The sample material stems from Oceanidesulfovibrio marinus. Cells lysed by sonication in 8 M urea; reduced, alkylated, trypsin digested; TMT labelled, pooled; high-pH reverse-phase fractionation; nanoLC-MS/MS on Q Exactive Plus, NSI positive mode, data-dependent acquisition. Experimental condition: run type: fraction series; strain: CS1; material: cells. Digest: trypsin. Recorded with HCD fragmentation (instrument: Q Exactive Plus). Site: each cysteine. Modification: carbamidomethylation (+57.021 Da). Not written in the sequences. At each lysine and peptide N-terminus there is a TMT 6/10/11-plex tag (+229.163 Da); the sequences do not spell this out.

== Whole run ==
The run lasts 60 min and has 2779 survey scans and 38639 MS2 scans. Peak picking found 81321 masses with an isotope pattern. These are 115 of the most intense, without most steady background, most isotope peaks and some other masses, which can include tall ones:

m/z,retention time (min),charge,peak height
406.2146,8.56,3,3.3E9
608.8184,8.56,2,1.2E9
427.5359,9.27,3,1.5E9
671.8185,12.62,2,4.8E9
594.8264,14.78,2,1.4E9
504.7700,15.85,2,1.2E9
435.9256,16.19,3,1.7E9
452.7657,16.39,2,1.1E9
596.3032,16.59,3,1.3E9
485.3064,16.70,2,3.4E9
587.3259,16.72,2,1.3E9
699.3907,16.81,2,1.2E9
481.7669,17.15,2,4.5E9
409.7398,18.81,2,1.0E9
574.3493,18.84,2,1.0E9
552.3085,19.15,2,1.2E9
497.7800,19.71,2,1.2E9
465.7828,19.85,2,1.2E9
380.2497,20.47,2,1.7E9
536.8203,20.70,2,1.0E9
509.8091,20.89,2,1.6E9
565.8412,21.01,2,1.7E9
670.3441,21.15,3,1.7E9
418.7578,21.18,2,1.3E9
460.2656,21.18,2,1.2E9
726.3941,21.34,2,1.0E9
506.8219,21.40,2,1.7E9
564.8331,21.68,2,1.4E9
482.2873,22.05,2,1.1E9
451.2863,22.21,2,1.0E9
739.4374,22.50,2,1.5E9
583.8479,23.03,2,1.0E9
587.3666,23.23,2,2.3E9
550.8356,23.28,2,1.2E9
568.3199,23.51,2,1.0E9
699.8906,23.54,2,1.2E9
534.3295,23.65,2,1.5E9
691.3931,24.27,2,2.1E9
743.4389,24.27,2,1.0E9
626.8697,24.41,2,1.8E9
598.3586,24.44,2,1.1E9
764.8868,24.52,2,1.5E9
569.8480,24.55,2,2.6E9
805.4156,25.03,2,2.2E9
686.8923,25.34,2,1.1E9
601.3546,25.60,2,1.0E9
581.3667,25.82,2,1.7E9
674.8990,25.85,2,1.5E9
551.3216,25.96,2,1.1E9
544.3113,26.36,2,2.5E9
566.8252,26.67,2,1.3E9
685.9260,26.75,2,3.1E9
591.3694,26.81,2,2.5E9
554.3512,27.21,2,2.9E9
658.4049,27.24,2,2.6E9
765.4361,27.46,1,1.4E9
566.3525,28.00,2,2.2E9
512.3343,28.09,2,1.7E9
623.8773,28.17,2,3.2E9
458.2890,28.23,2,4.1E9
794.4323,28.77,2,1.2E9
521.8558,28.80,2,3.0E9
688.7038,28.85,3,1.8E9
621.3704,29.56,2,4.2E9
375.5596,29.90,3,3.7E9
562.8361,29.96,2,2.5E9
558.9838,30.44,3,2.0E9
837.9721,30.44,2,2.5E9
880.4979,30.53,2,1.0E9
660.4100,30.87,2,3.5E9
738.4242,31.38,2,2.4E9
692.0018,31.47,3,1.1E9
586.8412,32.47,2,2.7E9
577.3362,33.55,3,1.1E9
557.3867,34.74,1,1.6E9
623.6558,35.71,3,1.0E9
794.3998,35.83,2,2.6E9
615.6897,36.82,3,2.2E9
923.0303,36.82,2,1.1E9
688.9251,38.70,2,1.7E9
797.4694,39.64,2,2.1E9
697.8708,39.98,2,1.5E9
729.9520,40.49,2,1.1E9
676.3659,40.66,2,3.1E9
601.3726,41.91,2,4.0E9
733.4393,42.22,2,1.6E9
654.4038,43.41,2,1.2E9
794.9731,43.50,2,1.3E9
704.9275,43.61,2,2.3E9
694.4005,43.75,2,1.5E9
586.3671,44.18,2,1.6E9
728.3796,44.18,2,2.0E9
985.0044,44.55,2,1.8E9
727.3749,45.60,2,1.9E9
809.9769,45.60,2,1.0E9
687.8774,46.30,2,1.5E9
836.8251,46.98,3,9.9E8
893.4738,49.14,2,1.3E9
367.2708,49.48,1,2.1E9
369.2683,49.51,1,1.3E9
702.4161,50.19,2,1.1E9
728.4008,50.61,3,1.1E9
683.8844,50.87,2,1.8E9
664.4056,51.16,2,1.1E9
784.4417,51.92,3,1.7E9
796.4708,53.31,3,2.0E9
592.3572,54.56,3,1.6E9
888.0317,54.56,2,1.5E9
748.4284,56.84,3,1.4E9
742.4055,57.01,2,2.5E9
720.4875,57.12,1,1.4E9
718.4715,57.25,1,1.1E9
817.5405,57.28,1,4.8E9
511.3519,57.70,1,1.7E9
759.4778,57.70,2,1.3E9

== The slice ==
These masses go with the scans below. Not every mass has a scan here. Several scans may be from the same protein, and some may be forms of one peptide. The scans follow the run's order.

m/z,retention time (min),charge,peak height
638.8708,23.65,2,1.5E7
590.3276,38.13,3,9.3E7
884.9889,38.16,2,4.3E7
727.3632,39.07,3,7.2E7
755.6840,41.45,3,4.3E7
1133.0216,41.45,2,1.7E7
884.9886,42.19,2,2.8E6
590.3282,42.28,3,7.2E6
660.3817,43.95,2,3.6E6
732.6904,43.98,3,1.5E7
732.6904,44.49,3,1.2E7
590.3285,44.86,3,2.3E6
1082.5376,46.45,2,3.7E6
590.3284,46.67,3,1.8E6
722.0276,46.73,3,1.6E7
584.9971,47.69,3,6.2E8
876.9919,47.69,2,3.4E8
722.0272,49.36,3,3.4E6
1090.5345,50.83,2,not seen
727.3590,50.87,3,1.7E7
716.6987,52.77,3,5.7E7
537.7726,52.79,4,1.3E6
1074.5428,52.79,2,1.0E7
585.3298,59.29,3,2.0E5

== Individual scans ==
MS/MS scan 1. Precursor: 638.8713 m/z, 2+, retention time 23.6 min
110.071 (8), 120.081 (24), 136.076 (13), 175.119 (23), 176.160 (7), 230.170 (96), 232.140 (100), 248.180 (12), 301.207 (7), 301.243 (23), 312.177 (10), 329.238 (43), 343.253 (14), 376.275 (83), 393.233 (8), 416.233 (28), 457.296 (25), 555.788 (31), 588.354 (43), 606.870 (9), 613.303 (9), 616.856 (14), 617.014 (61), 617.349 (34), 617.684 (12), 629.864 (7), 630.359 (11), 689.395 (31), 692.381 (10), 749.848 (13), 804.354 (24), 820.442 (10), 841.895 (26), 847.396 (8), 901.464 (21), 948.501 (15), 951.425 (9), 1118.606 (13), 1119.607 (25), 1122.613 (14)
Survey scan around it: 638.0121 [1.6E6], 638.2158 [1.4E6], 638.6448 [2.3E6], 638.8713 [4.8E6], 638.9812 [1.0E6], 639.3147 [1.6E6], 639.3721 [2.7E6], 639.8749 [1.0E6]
ID: VQMTPDK
Reliability: 0.90
Interpreted peaks:
230.170,whole tag
301.243,a1+
329.238,b1+
376.275,y1+
457.296,b2+
588.354,y3+
629.864,precursor-H2O++
630.359,precursor-NH3++
820.442,y5+
901.464,b6+
948.501,y6+

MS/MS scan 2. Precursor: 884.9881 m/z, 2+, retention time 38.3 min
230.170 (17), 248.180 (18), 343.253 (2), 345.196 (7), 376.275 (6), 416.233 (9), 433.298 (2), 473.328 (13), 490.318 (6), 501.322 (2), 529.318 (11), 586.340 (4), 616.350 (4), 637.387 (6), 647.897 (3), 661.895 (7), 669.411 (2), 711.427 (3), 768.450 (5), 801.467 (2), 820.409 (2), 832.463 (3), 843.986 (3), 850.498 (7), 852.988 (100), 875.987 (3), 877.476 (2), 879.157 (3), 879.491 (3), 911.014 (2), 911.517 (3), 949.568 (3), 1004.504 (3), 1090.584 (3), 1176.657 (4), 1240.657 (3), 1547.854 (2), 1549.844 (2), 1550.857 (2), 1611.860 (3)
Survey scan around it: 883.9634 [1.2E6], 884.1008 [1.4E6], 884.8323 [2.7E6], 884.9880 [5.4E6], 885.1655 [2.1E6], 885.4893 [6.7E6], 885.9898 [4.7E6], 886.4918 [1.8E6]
ID: DAISGM(+15.99)VGGVFGGK
Reliability: 0.99
Interpreted peaks:
230.170,whole tag
345.196,b1+
376.275,y1+
416.233,b2+
433.298,y2+
490.318,y3+
501.322,a3+
529.318,b3+
616.350,b4+
637.387,y4+
820.409,b6+
850.498,y7+
852.988,precursor-CH4SO++
875.987,precursor-H2O++
949.568,y8+
1176.657,y11-CH4SO+
1240.657,y11+

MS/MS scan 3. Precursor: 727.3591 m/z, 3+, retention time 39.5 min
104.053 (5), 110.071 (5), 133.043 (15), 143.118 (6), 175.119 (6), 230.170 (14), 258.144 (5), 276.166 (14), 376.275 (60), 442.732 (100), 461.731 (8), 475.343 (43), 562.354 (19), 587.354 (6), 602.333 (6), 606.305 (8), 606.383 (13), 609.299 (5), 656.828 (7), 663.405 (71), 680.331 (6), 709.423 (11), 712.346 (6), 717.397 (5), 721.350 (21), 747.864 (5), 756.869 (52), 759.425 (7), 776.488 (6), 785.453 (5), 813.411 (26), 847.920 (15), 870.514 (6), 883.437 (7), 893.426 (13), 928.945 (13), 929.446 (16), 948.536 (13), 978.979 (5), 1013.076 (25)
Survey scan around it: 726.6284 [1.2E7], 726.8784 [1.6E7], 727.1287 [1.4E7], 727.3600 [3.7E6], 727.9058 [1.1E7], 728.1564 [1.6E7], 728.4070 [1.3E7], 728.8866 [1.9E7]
ID: VM(+15.99)GM(+15.99)LESCSSQFWK
Reliability: 0.90
Interpreted peaks:
104.053,immonium M
133.043,immonium C(cam)
230.170,whole tag
376.275,y1+
562.354,y2+
680.331,b4+
709.423,y3+
721.350,precursor-H2O+++

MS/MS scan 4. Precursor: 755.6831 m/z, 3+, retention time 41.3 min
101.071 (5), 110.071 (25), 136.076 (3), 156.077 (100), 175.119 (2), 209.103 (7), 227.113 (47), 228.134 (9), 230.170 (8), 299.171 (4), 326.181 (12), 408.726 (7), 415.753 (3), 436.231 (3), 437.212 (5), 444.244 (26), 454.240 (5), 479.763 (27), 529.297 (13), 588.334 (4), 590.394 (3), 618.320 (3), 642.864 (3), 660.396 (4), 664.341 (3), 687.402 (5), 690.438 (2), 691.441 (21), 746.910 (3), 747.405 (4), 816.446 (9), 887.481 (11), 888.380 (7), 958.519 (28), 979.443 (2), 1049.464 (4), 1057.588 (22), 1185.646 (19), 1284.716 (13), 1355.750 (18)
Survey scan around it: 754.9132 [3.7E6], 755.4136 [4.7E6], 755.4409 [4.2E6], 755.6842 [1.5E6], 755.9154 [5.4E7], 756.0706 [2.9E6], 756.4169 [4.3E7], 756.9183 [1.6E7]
ID: YGYCDIAVDGEEGVDAFR
Reliability: 0.60
Lower-ranked matches: anything else (0.40)
Interpreted peaks:
136.076,immonium Y
175.119,y1+
230.170,whole tag
664.341,y6+
888.380,b5+
979.443,y9+

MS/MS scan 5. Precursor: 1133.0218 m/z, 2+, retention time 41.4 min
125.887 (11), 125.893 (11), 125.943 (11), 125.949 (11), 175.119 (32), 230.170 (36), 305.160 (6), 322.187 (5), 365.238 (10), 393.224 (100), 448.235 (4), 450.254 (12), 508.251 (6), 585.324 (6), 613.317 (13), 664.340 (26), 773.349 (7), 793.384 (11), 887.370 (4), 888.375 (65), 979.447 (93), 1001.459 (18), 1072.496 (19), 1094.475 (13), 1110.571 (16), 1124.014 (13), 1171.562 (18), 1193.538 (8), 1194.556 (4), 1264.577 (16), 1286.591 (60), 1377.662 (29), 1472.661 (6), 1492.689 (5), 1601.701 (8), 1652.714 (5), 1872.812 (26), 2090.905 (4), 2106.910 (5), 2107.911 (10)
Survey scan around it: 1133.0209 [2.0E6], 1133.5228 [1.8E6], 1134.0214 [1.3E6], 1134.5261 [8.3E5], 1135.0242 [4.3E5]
ID: YGYCDIAVDGEEGVDAFR
Reliability: 0.99
Interpreted peaks:
175.119,y1+
230.170,whole tag
305.160,y2-NH3+
322.187,y2+
365.238,a1+
393.224,y3+
450.254,b2+
508.251,y4+
585.324,a3+
613.317,b3+
664.340,y6+
773.349,b4+
793.384,y7+
888.375,b5+
979.447,y9+
1001.459,b6+
1072.496,b7+
1094.475,y10+
1124.014,precursor-H2O++
1171.562,b8+
1193.538,y11+
1264.577,y12+
1286.591,b9+
1377.662,y13+
1472.661,b11+
1492.689,y14+
1601.701,b12+
1652.714,y15+
1872.812,b15+
2090.905,b17+

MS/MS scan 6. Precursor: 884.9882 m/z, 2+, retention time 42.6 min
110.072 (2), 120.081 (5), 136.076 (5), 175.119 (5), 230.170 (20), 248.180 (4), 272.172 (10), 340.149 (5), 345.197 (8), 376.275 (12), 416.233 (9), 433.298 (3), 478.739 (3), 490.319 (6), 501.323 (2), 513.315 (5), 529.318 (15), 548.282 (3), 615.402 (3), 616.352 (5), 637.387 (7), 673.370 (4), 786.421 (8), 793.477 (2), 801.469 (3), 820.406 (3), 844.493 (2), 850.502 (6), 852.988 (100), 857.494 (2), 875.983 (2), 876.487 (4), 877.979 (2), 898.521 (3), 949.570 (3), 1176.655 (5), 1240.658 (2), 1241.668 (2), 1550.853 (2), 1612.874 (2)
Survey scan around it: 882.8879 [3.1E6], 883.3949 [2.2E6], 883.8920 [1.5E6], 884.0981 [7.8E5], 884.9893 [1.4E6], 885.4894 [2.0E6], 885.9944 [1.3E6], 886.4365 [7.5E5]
The same precursor as scan 2, but 4 min later. The peaks in common include scan 2's b6+, y1+, y2+, y3+, y4+, y7+, y8+ and y11+.
ID: DAISGM(+15.99)VGGVFGGK
Reliability: 0.99
Interpreted peaks:
120.081,immonium F
230.170,whole tag
345.197,b1+
376.275,y1+
416.233,b2+
433.298,y2+
490.319,y3+
501.323,a3+
529.318,b3+
616.352,b4+
637.387,y4+
673.370,b5+
793.477,y6+
820.406,b6+
850.502,y7+
852.988,precursor-CH4SO++
875.983,precursor-H2O++
876.487,precursor-H2O++ iso1
949.570,y8+
1176.655,y11-CH4SO+
1240.658,y11+
1241.668,y11+ iso1

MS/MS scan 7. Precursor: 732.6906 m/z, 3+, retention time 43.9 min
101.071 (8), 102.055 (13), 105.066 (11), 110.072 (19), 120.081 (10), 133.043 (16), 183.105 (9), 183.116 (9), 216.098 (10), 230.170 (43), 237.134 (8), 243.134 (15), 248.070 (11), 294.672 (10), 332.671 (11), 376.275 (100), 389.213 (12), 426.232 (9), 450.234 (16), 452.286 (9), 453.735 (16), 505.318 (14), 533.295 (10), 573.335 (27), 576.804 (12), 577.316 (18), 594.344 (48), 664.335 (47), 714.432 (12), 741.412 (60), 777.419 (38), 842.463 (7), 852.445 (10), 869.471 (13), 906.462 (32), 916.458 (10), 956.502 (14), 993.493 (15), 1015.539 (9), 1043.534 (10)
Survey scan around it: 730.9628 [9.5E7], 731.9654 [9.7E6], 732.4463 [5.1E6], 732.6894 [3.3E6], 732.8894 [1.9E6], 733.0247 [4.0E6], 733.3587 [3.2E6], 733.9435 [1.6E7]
ID: VM(+15.99)GMLESCSSQFW(+31.99)K
Reliability: 0.85
Lower-ranked matches: anything else (0.15)
Interpreted peaks:
101.071,immonium Q
102.055,immonium E
120.081,immonium F
133.043,immonium C(cam)
216.098,internal SQ
230.170,whole tag
243.134,internal LE
248.070,internal SC
376.275,y1+
533.295,b3+
577.316,y2-NH3+
594.344,y2+
664.335,b4+
741.412,y3+
777.419,b5+
842.463,b6-CH4SO+
852.445,y4-NH3+
869.471,y4+
906.462,b6+
956.502,y5+
993.493,b7+
1043.534,y6+

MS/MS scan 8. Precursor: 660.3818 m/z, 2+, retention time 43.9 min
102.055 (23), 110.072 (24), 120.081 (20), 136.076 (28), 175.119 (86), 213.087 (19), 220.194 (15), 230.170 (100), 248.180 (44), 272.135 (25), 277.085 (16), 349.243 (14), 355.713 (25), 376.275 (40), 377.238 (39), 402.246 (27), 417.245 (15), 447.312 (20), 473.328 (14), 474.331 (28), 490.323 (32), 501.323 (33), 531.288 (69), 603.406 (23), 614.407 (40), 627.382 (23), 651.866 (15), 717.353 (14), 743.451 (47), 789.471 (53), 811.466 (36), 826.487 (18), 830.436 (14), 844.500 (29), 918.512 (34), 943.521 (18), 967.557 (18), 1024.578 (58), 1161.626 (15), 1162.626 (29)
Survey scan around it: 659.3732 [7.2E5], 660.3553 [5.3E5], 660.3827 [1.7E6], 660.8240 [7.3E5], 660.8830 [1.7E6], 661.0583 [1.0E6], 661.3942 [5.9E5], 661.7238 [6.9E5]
ID: FLLADEINR
Reliability: 0.99
Interpreted peaks:
102.055,immonium E
120.081,immonium F
175.119,y1+
230.170,whole tag
272.135,y2-NH3+
349.243,a1+
377.238,b1+
402.246,y3+
490.323,b2+
531.288,y4+
603.406,b3+
651.866,precursor-NH3++
717.353,y6+
789.471,b5+
830.436,y7+
918.512,b6+
943.521,y8+

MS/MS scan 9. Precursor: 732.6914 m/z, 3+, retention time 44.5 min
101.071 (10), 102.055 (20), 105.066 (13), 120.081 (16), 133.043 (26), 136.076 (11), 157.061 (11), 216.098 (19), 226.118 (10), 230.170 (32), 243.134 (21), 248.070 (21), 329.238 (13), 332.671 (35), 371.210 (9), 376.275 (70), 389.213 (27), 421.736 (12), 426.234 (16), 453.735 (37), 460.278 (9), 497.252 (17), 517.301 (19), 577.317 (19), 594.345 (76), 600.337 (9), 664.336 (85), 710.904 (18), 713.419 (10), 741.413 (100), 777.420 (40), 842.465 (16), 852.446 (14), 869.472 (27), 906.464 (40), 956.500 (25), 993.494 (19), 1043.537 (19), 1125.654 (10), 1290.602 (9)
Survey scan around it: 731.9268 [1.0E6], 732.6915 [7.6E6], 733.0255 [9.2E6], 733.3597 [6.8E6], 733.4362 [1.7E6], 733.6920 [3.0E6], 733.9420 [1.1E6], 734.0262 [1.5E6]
The same precursor as scan 7. A modification may sit on another residue here, which would move the fragments between the two sites. The peaks in common include scan 7's b6+, b7+, y1+, y2+, y3+, y4+, y5+ and y6+.
ID: VMGM(+15.99)LESCSSQFW(+31.99)K
Reliability: 0.90
Interpreted peaks:
101.071,immonium Q
102.055,immonium E
120.081,immonium F
133.043,immonium C(cam)
216.098,internal SQ
230.170,whole tag
243.134,internal LE
248.070,internal SC
329.238,b1+
371.210,y3++
376.275,y1+
460.278,b2+
517.301,b3+
577.317,y2-NH3+
594.345,y2+
600.337,b4-CH4SO+
664.336,b4+
713.419,b5-CH4SO+
741.413,y3+
777.420,b5+
842.465,b6-CH4SO+
852.446,y4-NH3+
869.472,y4+
906.464,b6+
956.500,y5+
993.494,b7+
1043.537,y6+
1290.602,y8+

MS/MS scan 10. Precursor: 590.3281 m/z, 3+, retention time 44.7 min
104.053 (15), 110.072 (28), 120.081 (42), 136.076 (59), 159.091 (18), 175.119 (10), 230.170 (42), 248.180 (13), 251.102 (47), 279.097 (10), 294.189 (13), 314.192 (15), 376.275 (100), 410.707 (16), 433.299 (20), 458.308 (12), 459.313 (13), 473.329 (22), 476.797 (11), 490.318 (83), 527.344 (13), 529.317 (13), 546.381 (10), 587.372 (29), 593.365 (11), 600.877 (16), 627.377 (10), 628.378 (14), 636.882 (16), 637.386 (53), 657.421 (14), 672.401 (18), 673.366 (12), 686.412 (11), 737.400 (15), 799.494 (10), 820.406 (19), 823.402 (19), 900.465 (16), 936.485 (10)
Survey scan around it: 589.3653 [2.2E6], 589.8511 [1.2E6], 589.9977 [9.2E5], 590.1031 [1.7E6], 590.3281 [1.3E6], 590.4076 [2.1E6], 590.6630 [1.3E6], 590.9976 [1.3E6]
Same neutral mass as scan 6, in a different charge state, but 2 min later. Recurring here: that scan's b3+, b5+, b6+, y1+, y2+, y3+ and y4+.
ID: DAISGM(+15.99)VGGVFGGK
Reliability: 0.99
Interpreted peaks:
104.053,immonium M
120.081,immonium F
230.170,whole tag
376.275,y1+
433.299,y2+
490.318,y3+
529.317,b3+
637.386,y4+
673.366,b5+
820.406,b6+

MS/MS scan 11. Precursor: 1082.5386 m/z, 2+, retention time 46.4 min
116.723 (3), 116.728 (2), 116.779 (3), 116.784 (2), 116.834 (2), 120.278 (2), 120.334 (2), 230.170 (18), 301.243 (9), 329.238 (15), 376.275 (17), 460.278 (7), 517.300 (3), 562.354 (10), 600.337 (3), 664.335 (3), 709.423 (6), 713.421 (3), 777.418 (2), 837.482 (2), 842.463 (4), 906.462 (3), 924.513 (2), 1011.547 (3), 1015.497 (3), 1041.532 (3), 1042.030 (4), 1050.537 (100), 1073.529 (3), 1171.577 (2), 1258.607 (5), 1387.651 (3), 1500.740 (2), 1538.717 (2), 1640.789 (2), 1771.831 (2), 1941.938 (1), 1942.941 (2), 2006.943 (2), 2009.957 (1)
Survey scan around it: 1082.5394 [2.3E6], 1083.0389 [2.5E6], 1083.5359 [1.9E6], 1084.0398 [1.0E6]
Relative to scan 3, this peptide measures about 15.99 Da lighter. Recurring here: that scan's y1+, y2+ and y3+. Moved by the same mass: scan 3's b4+ to 664.335.
ID: VMGM(+15.99)LESCSSQFWK
Reliability: 0.99
Interpreted peaks:
230.170,whole tag
301.243,a1+
329.238,b1+
376.275,y1+
460.278,b2+
517.300,b3+
562.354,y2+
600.337,b4-CH4SO+
664.335,b4+
709.423,y3+
713.421,b5-CH4SO+
777.418,b5+
837.482,y4+
842.463,b6-CH4SO+
906.462,b6+
924.513,y5+
1011.547,y6+
1050.537,precursor-CH4SO++
1073.529,precursor-H2O++
1171.577,y7+
1258.607,y8+
1387.651,y9+
1500.740,y10+
1538.717,b12-CH4SO+
1640.789,y12-CH4SO+
1771.831,y13-CH4SO+

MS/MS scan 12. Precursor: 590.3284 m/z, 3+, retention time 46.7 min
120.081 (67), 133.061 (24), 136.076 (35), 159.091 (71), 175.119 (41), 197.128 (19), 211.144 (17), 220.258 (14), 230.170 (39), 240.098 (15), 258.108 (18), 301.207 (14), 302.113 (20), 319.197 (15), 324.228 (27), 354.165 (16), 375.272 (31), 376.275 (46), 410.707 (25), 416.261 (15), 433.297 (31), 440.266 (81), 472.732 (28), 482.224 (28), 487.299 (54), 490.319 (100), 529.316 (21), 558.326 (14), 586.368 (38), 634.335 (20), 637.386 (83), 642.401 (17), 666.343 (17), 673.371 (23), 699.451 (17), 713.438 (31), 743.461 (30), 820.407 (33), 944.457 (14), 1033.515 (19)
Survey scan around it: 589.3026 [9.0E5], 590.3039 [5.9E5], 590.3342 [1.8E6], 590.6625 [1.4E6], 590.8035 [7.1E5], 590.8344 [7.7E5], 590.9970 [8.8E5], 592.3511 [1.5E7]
The same precursor as scan 10, but 2 min later. Shared peaks include that scan's b3+, b5+, b6+, y1+, y2+, y3+ and y4+.
ID: DAISGM(+15.99)VGGVFGGK
Reliability: 0.99
Interpreted peaks:
120.081,immonium F
230.170,whole tag
319.197,y4++
376.275,y1+
433.297,y2+
490.319,y3+
529.316,b3+
637.386,y4+
673.371,b5+
820.407,b6+
1033.515,b9+

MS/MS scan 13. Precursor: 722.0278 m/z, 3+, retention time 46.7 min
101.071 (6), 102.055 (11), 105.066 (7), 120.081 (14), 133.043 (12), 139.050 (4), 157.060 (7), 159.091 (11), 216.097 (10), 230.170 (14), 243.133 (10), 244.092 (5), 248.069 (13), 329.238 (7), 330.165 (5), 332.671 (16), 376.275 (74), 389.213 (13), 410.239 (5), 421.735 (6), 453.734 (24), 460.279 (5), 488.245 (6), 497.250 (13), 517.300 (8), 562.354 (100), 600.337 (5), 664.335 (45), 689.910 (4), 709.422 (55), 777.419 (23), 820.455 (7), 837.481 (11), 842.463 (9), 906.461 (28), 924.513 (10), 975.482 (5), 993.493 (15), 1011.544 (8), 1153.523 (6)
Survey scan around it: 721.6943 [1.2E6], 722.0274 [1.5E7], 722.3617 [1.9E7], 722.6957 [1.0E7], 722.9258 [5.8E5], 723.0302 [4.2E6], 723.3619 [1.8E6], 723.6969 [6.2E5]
Same neutral mass as scan 11, in a different charge state and at about the same time. The peaks in common include scan 11's b5+, b6+, y1+, y2+, y3+, y4+, y5+ and y6+.
ID: VMGM(+15.99)LESCSSQFWK
Reliability: 0.99
Interpreted peaks:
101.071,immonium Q
102.055,immonium E
120.081,immonium F
133.043,immonium C(cam)
159.091,immonium W
216.097,internal SQ
230.170,whole tag
243.133,internal LE
248.069,internal SC
329.238,b1+
330.165,internal LES
376.275,y1+
460.279,b2+
517.300,b3+
562.354,y2+
600.337,b4-CH4SO+
664.335,b4+
709.422,y3+
777.419,b5+
820.455,y4-NH3+
837.481,y4+
842.463,b6-CH4SO+
906.461,b6+
924.513,y5+
975.482,b7-H2O+
993.493,b7+
1011.544,y6+
1153.523,b8+

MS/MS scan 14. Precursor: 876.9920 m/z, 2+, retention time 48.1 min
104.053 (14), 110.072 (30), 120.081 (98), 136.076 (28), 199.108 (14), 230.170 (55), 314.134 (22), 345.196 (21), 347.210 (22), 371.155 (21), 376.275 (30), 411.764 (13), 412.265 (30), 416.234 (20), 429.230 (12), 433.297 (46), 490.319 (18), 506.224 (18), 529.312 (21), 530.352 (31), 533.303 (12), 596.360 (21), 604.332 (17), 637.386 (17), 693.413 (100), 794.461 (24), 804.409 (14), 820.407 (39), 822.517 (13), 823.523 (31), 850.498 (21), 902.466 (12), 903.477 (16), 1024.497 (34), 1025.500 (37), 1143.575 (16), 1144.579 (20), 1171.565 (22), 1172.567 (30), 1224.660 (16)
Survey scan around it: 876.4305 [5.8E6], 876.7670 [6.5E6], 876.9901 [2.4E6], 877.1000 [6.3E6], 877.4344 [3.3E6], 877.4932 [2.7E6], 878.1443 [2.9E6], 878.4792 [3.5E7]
Relative to scan 2, the neutral mass is about 15.99 Da lighter. The peaks in common include that scan's b1+, b2+, b3+, y1+, y2+, y3+, y4+ and y7+. Moved by the same mass: scan 2's b6+ to 804.409, y11+ to 1224.660.
ID: DAISGMVGGVFGGK
Reliability: 0.99
Interpreted peaks:
104.053,immonium M
120.081,immonium F
230.170,whole tag
345.196,b1+
376.275,y1+
416.234,b2+
433.297,y2+
490.319,y3+
529.312,b3+
637.386,y4+
804.409,b6+
850.498,y7+
903.477,b7+
1224.660,y11+
Likely interfering peptide: TMAATDFGFPTDGYETPYGK, 3+, precursor 876.43. Ions: y3+ 596.360, b4+ 604.332, y4+ 693.413, y5+ 794.461, b6+ 820.407, b8+ 1024.497, b9+ 1171.565

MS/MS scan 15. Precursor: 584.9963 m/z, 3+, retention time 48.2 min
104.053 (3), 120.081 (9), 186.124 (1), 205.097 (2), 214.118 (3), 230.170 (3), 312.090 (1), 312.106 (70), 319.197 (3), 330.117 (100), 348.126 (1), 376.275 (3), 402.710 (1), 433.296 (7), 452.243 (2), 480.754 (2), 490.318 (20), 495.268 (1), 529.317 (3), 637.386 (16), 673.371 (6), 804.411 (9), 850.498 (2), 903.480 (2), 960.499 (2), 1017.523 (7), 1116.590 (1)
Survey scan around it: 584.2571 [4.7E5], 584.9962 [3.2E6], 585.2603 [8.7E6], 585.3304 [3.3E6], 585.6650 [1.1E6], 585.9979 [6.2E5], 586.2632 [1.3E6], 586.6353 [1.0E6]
Same neutral mass as scan 14, in a different charge state and at about the same time. Recurring here: that scan's b3+, b6+, b7+, y1+, y2+, y3+, y4+ and y7+.
ID: DAISGMVGGVFGGK
Reliability: 0.99
Interpreted peaks:
104.053,immonium M
120.081,immonium F
214.118,internal VGG
230.170,whole tag
319.197,y4++
376.275,y1+
433.296,y2+
490.318,y3+
529.317,b3+
637.386,y4+
673.371,b5+
804.411,b6+
850.498,y7+
903.480,b7+
960.499,b8+
1017.523,b9+
1116.590,b10+

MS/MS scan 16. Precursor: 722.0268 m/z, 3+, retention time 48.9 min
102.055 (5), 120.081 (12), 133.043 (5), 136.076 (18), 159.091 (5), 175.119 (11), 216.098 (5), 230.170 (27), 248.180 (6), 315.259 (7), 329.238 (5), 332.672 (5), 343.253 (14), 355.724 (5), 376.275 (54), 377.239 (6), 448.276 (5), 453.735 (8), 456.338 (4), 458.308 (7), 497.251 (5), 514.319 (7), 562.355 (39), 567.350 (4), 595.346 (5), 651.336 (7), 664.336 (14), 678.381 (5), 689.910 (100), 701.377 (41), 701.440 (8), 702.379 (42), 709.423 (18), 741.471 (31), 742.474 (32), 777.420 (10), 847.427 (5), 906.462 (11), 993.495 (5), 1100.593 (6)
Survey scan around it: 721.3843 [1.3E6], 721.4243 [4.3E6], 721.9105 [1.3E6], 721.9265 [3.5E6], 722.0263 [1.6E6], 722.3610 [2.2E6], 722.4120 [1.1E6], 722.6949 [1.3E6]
The same precursor as scan 13, but 2 min later. The peaks in common include that scan's b1+, b4+, b5+, b6+, b7+, y1+, y2+ and y3+.
ID: VMGM(+15.99)LESCSSQFWK
Reliability: 0.55
Lower-ranked matches: VM(+15.99)GMLESCSSQFWK (0.45)
Interpreted peaks (top candidate):
102.055,immonium E
120.081,immonium F
133.043,immonium C(cam)
159.091,immonium W
230.170,whole tag
329.238,b1+
376.275,y1+
562.355,y2+
664.336,b4+
709.423,y3+
777.420,b5+
906.462,b6+
993.495,b7+

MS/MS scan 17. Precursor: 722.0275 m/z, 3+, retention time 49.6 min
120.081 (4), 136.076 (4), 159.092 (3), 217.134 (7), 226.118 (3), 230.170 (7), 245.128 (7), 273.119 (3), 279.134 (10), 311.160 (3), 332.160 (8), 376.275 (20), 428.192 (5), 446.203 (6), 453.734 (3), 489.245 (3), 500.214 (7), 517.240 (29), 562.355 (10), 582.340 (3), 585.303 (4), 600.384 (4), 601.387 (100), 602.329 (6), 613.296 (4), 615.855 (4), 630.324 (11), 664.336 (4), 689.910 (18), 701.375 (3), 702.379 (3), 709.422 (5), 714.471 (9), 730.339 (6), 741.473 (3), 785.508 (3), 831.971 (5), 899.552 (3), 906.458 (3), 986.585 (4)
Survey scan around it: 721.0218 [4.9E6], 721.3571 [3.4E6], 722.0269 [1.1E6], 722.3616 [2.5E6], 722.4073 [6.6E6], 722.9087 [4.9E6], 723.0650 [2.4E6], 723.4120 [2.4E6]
The same precursor as scan 13, but 3 min later. The peaks in common include that scan's b4+, b6+, y1+, y2+ and y3+.
ID: VMGM(+15.99)LESCSSQFWK
Reliability: 0.50
Lower-ranked matches: VM(+15.99)GMLESCSSQFWK (0.40)
Interpreted peaks (top candidate):
120.081,immonium F
159.092,immonium W
230.170,whole tag
376.275,y1+
562.355,y2+
664.336,b4+
709.422,y3+
906.458,b6+

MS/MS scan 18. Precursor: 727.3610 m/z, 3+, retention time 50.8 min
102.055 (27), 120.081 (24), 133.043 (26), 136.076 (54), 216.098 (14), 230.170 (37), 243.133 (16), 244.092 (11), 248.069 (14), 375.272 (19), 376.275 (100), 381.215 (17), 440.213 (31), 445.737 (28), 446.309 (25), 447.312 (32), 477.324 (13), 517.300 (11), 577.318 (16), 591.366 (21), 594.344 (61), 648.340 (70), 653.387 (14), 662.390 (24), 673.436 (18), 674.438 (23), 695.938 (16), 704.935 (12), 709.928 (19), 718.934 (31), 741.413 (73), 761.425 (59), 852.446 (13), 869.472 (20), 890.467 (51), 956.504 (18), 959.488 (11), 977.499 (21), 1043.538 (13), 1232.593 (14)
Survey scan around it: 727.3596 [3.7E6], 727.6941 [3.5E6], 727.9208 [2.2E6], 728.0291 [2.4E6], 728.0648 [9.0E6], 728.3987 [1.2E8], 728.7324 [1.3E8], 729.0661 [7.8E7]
Relative to scan 7, this peptide measures about 15.99 Da lighter. Recurring here: that scan's y1+, y2+, y3+, y4+, y5+ and y6+. Shifted by that mass: that scan's b3+ to 517.300, b4+ to 648.340, b5+ to 761.425, b6+ to 890.467, b7+ to 977.499.
ID: VMGMLESCSSQFW(+31.99)K
Reliability: 0.90
Interpreted peaks:
102.055,immonium E
120.081,immonium F
133.043,immonium C(cam)
216.098,internal SQ
230.170,whole tag
243.133,internal LE
248.069,internal SC
376.275,y1+
517.300,b3+
577.318,y2-NH3+
594.344,y2+
648.340,b4+
741.413,y3+
761.425,b5+
852.446,y4-NH3+
869.472,y4+
890.467,b6+
956.504,y5+
959.488,b7-H2O+
977.499,b7+
1043.538,y6+

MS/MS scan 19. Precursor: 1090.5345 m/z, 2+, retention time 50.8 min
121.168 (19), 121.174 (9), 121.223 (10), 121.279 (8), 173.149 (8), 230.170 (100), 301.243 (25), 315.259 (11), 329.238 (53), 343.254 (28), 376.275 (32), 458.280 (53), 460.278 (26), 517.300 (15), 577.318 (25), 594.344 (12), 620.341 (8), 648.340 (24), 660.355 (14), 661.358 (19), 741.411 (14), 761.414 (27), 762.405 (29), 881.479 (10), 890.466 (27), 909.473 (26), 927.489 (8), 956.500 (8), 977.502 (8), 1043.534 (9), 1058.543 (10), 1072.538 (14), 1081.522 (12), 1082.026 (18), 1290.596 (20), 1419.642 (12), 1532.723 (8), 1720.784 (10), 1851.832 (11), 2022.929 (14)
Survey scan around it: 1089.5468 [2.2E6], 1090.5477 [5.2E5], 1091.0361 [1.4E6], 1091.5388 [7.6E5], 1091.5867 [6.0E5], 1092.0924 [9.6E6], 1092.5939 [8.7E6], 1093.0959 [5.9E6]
Same neutral mass as scan 18, at another charge and at about the same time. Shared peaks include that scan's b4+, b6+, b7+, y1+, y2+, y3+, y5+ and y6+.
ID: VMGMLESCSSQFW(+31.99)K
Reliability: 0.90
Interpreted peaks:
230.170,whole tag
301.243,a1+
329.238,b1+
376.275,y1+
460.278,b2+
517.300,b3+
577.318,y2-NH3+
594.344,y2+
620.341,a4+
648.340,b4+
741.411,y3+
890.466,b6+
956.500,y5+
977.502,b7+
1043.534,y6+
1081.522,precursor-H2O++
1082.026,precursor-NH3++
1290.596,y8+
1419.642,y9+
1532.723,y10+
1720.784,y12+
1851.832,y13+

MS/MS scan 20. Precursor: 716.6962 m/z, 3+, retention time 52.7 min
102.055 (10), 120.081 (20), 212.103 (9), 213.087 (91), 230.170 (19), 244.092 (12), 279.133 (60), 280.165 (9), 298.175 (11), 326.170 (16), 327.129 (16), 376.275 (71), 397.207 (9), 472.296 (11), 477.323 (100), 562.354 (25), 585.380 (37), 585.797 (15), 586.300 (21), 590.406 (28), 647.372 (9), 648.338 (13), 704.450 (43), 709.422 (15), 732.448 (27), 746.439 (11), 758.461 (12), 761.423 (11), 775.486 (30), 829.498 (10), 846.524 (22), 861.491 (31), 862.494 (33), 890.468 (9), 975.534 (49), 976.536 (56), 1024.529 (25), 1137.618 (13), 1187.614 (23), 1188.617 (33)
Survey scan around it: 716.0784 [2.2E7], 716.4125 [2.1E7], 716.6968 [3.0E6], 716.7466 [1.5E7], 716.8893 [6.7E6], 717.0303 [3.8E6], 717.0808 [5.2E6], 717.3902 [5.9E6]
Relative to scan 13, this peptide measures about 15.99 Da lighter. The peaks in common include scan 13's y1+, y2+ and y3+. Shifted by that mass: scan 13's b4+ to 648.338, b5+ to 761.423, b6+ to 890.468.
ID: VMGMLESCSSQFWK
Reliability: 0.99
Interpreted peaks:
102.055,immonium E
120.081,immonium F
230.170,whole tag
376.275,y1+
562.354,y2+
648.338,b4+
709.422,y3+
761.423,b5+
890.468,b6+
Likely interfering peptide: ELLFENPDIAANLTK, 3+, precursor 716.08. Ions: b2+ 472.296, y2+ 477.323, b3+ 585.380, y3+ 590.406, y4+ 704.450, b4+ 732.448, y5+ 775.486, y6+ 846.524, b5+ 861.491, b6+ 975.534, b8+ 1187.614

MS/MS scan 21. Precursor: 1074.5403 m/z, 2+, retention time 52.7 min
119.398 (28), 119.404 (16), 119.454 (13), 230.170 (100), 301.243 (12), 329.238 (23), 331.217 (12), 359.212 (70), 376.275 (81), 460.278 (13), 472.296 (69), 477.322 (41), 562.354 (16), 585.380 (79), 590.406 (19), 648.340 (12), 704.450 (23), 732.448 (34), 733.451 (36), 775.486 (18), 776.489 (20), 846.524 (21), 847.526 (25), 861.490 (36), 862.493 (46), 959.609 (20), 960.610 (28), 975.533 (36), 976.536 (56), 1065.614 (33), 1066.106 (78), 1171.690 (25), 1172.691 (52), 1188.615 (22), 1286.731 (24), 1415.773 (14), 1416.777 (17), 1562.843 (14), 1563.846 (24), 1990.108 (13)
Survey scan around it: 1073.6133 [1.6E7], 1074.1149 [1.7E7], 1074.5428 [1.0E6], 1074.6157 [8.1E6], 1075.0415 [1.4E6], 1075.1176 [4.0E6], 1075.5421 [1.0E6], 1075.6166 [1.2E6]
Same neutral mass as scan 20, at another charge and at about the same time. Shared peaks include that scan's b4+, y1+ and y2+.
ID: VMGMLESCSSQFWK
Reliability: 0.90
Interpreted peaks:
230.170,whole tag
301.243,a1+
329.238,b1+
376.275,y1+
460.278,b2+
562.354,y2+
648.340,b4+
Likely interfering peptide: ELLFENPDIAANLTK, 2+, precursor 1073.61. Ions: b2+ 472.296, y2+ 477.322, b3+ 585.380, y3+ 590.406, y4+ 704.450, b4+ 732.448, y5+ 775.486, y6+ 846.524, b5+ 861.490, y7+ 959.609, b6+ 975.533, y9+ 1171.690

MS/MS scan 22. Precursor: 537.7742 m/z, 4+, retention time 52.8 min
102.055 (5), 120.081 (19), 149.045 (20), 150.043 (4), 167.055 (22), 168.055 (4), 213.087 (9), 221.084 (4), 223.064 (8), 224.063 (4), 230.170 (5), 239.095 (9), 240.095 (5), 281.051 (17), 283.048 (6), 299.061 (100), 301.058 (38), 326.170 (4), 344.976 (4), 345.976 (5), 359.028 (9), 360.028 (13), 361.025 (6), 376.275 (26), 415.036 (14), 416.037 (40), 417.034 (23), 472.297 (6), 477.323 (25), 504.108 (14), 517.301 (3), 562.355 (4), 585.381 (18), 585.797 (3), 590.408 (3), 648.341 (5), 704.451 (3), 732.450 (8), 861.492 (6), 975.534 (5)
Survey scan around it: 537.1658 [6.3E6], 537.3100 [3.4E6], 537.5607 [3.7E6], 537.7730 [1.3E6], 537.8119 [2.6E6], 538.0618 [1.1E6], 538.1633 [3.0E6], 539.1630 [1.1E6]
Same neutral mass as scan 20, in a different charge state and at about the same time. Recurring here: scan 20's b4+, y1+ and y2+.
ID: VMGMLESCSSQFWK
Reliability: 0.90
Interpreted peaks:
102.055,immonium E
120.081,immonium F
230.170,whole tag
376.275,y1+
517.301,b3+
562.355,y2+
648.341,b4+
Likely interfering peptide: ELLFENPDIAANLTK, 4+, precursor 537.31. Ions: b2+ 472.297, y2+ 477.323, b3+ 585.381, y3+ 590.408, y4+ 704.451, b4+ 732.450, b5+ 861.492, b6+ 975.534

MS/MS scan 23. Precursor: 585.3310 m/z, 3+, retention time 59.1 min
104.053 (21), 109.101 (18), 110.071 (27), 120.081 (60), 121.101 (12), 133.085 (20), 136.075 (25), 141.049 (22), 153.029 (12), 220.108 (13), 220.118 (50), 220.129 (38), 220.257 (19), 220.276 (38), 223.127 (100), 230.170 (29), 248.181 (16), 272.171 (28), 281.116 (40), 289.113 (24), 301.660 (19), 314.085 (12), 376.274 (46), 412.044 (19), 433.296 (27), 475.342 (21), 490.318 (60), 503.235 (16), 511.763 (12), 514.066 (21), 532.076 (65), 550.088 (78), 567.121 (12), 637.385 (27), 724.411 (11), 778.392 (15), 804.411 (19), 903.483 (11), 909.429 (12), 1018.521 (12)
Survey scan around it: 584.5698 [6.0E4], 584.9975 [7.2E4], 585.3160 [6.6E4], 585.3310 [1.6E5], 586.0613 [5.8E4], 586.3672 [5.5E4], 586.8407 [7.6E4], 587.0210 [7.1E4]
ID: DAISGMVGGVFGGK picked at isotope +1
Reliability: 0.90
Interpreted peaks:
104.053,immonium M
120.081,immonium F
230.170,whole tag
376.274,y1+
433.296,y2+
490.318,y3+
637.385,y4+
804.411,b6+
903.483,b7+

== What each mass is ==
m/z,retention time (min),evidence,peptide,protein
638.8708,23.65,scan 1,VQMTPDK,MoxR family ATPase (A0ABX6NA22)
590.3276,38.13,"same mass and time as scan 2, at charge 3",DAISGM(+15.99)VGGVFGGK,Uncharacterized protein (A0ABX6NEG8)
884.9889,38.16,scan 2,DAISGM(+15.99)VGGVFGGK,Uncharacterized protein (A0ABX6NEG8)
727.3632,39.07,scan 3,VM(+15.99)GM(+15.99)LESCSSQFWK,Uncharacterized protein (A0ABX6NEG8)
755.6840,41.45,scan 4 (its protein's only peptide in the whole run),YGYCDIAVDGEEGVDAFR (uncertain),"Response regulator (A0A6P1ZI66), if the peptide is right (rests on one peptide)"
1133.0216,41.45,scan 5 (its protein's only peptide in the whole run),YGYCDIAVDGEEGVDAFR,Response regulator (A0A6P1ZI66) (rests on one peptide)
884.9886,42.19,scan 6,DAISGM(+15.99)VGGVFGGK,Uncharacterized protein (A0ABX6NEG8)
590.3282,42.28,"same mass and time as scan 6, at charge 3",DAISGM(+15.99)VGGVFGGK,Uncharacterized protein (A0ABX6NEG8)
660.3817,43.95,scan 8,FLLADEINR,MoxR family ATPase (A0ABX6NA22)
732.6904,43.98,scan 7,VM(+15.99)GMLESCSSQFW(+31.99)K,Uncharacterized protein (A0ABX6NEG8)
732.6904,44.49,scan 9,VMGM(+15.99)LESCSSQFW(+31.99)K,Uncharacterized protein (A0ABX6NEG8)
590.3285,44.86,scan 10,DAISGM(+15.99)VGGVFGGK,Uncharacterized protein (A0ABX6NEG8)
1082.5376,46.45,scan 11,VMGM(+15.99)LESCSSQFWK,Uncharacterized protein (A0ABX6NEG8)
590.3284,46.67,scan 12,DAISGM(+15.99)VGGVFGGK,Uncharacterized protein (A0ABX6NEG8)
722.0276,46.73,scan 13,VMGM(+15.99)LESCSSQFWK,Uncharacterized protein (A0ABX6NEG8)
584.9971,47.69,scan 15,DAISGMVGGVFGGK,Uncharacterized protein (A0ABX6NEG8)
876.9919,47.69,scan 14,DAISGMVGGVFGGK,Uncharacterized protein (A0ABX6NEG8)
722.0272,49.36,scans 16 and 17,VMGM(+15.99)LESCSSQFWK (site uncertain),Uncharacterized protein (A0ABX6NEG8)
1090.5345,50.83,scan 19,VMGMLESCSSQFW(+31.99)K,Uncharacterized protein (A0ABX6NEG8)
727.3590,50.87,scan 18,VMGMLESCSSQFW(+31.99)K,Uncharacterized protein (A0ABX6NEG8)
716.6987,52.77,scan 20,VMGMLESCSSQFWK,Uncharacterized protein (A0ABX6NEG8)
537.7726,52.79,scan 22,VMGMLESCSSQFWK,Uncharacterized protein (A0ABX6NEG8)
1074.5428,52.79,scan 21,VMGMLESCSSQFWK,Uncharacterized protein (A0ABX6NEG8)
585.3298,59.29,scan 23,DAISGMVGGVFGGK picked at isotope +1,Uncharacterized protein (A0ABX6NEG8)

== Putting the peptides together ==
- Scans 1 and 8: 2 peptides of MoxR family ATPase (E8L03_00260, A0ABX6NA22). These scans cover residues 66-72 and 101-109 of its 315 residues.
- Scans 2, 3, 6, 7, 9, 10, 11, 12, 13, 14, 15, 16, 17, 18, 19, 20, 21, 22 and 23: 2 peptides of Uncharacterized protein (E8L03_08695, A0ABX6NEG8). These scans cover residues 301-314 and 333-346 of its 354 residues.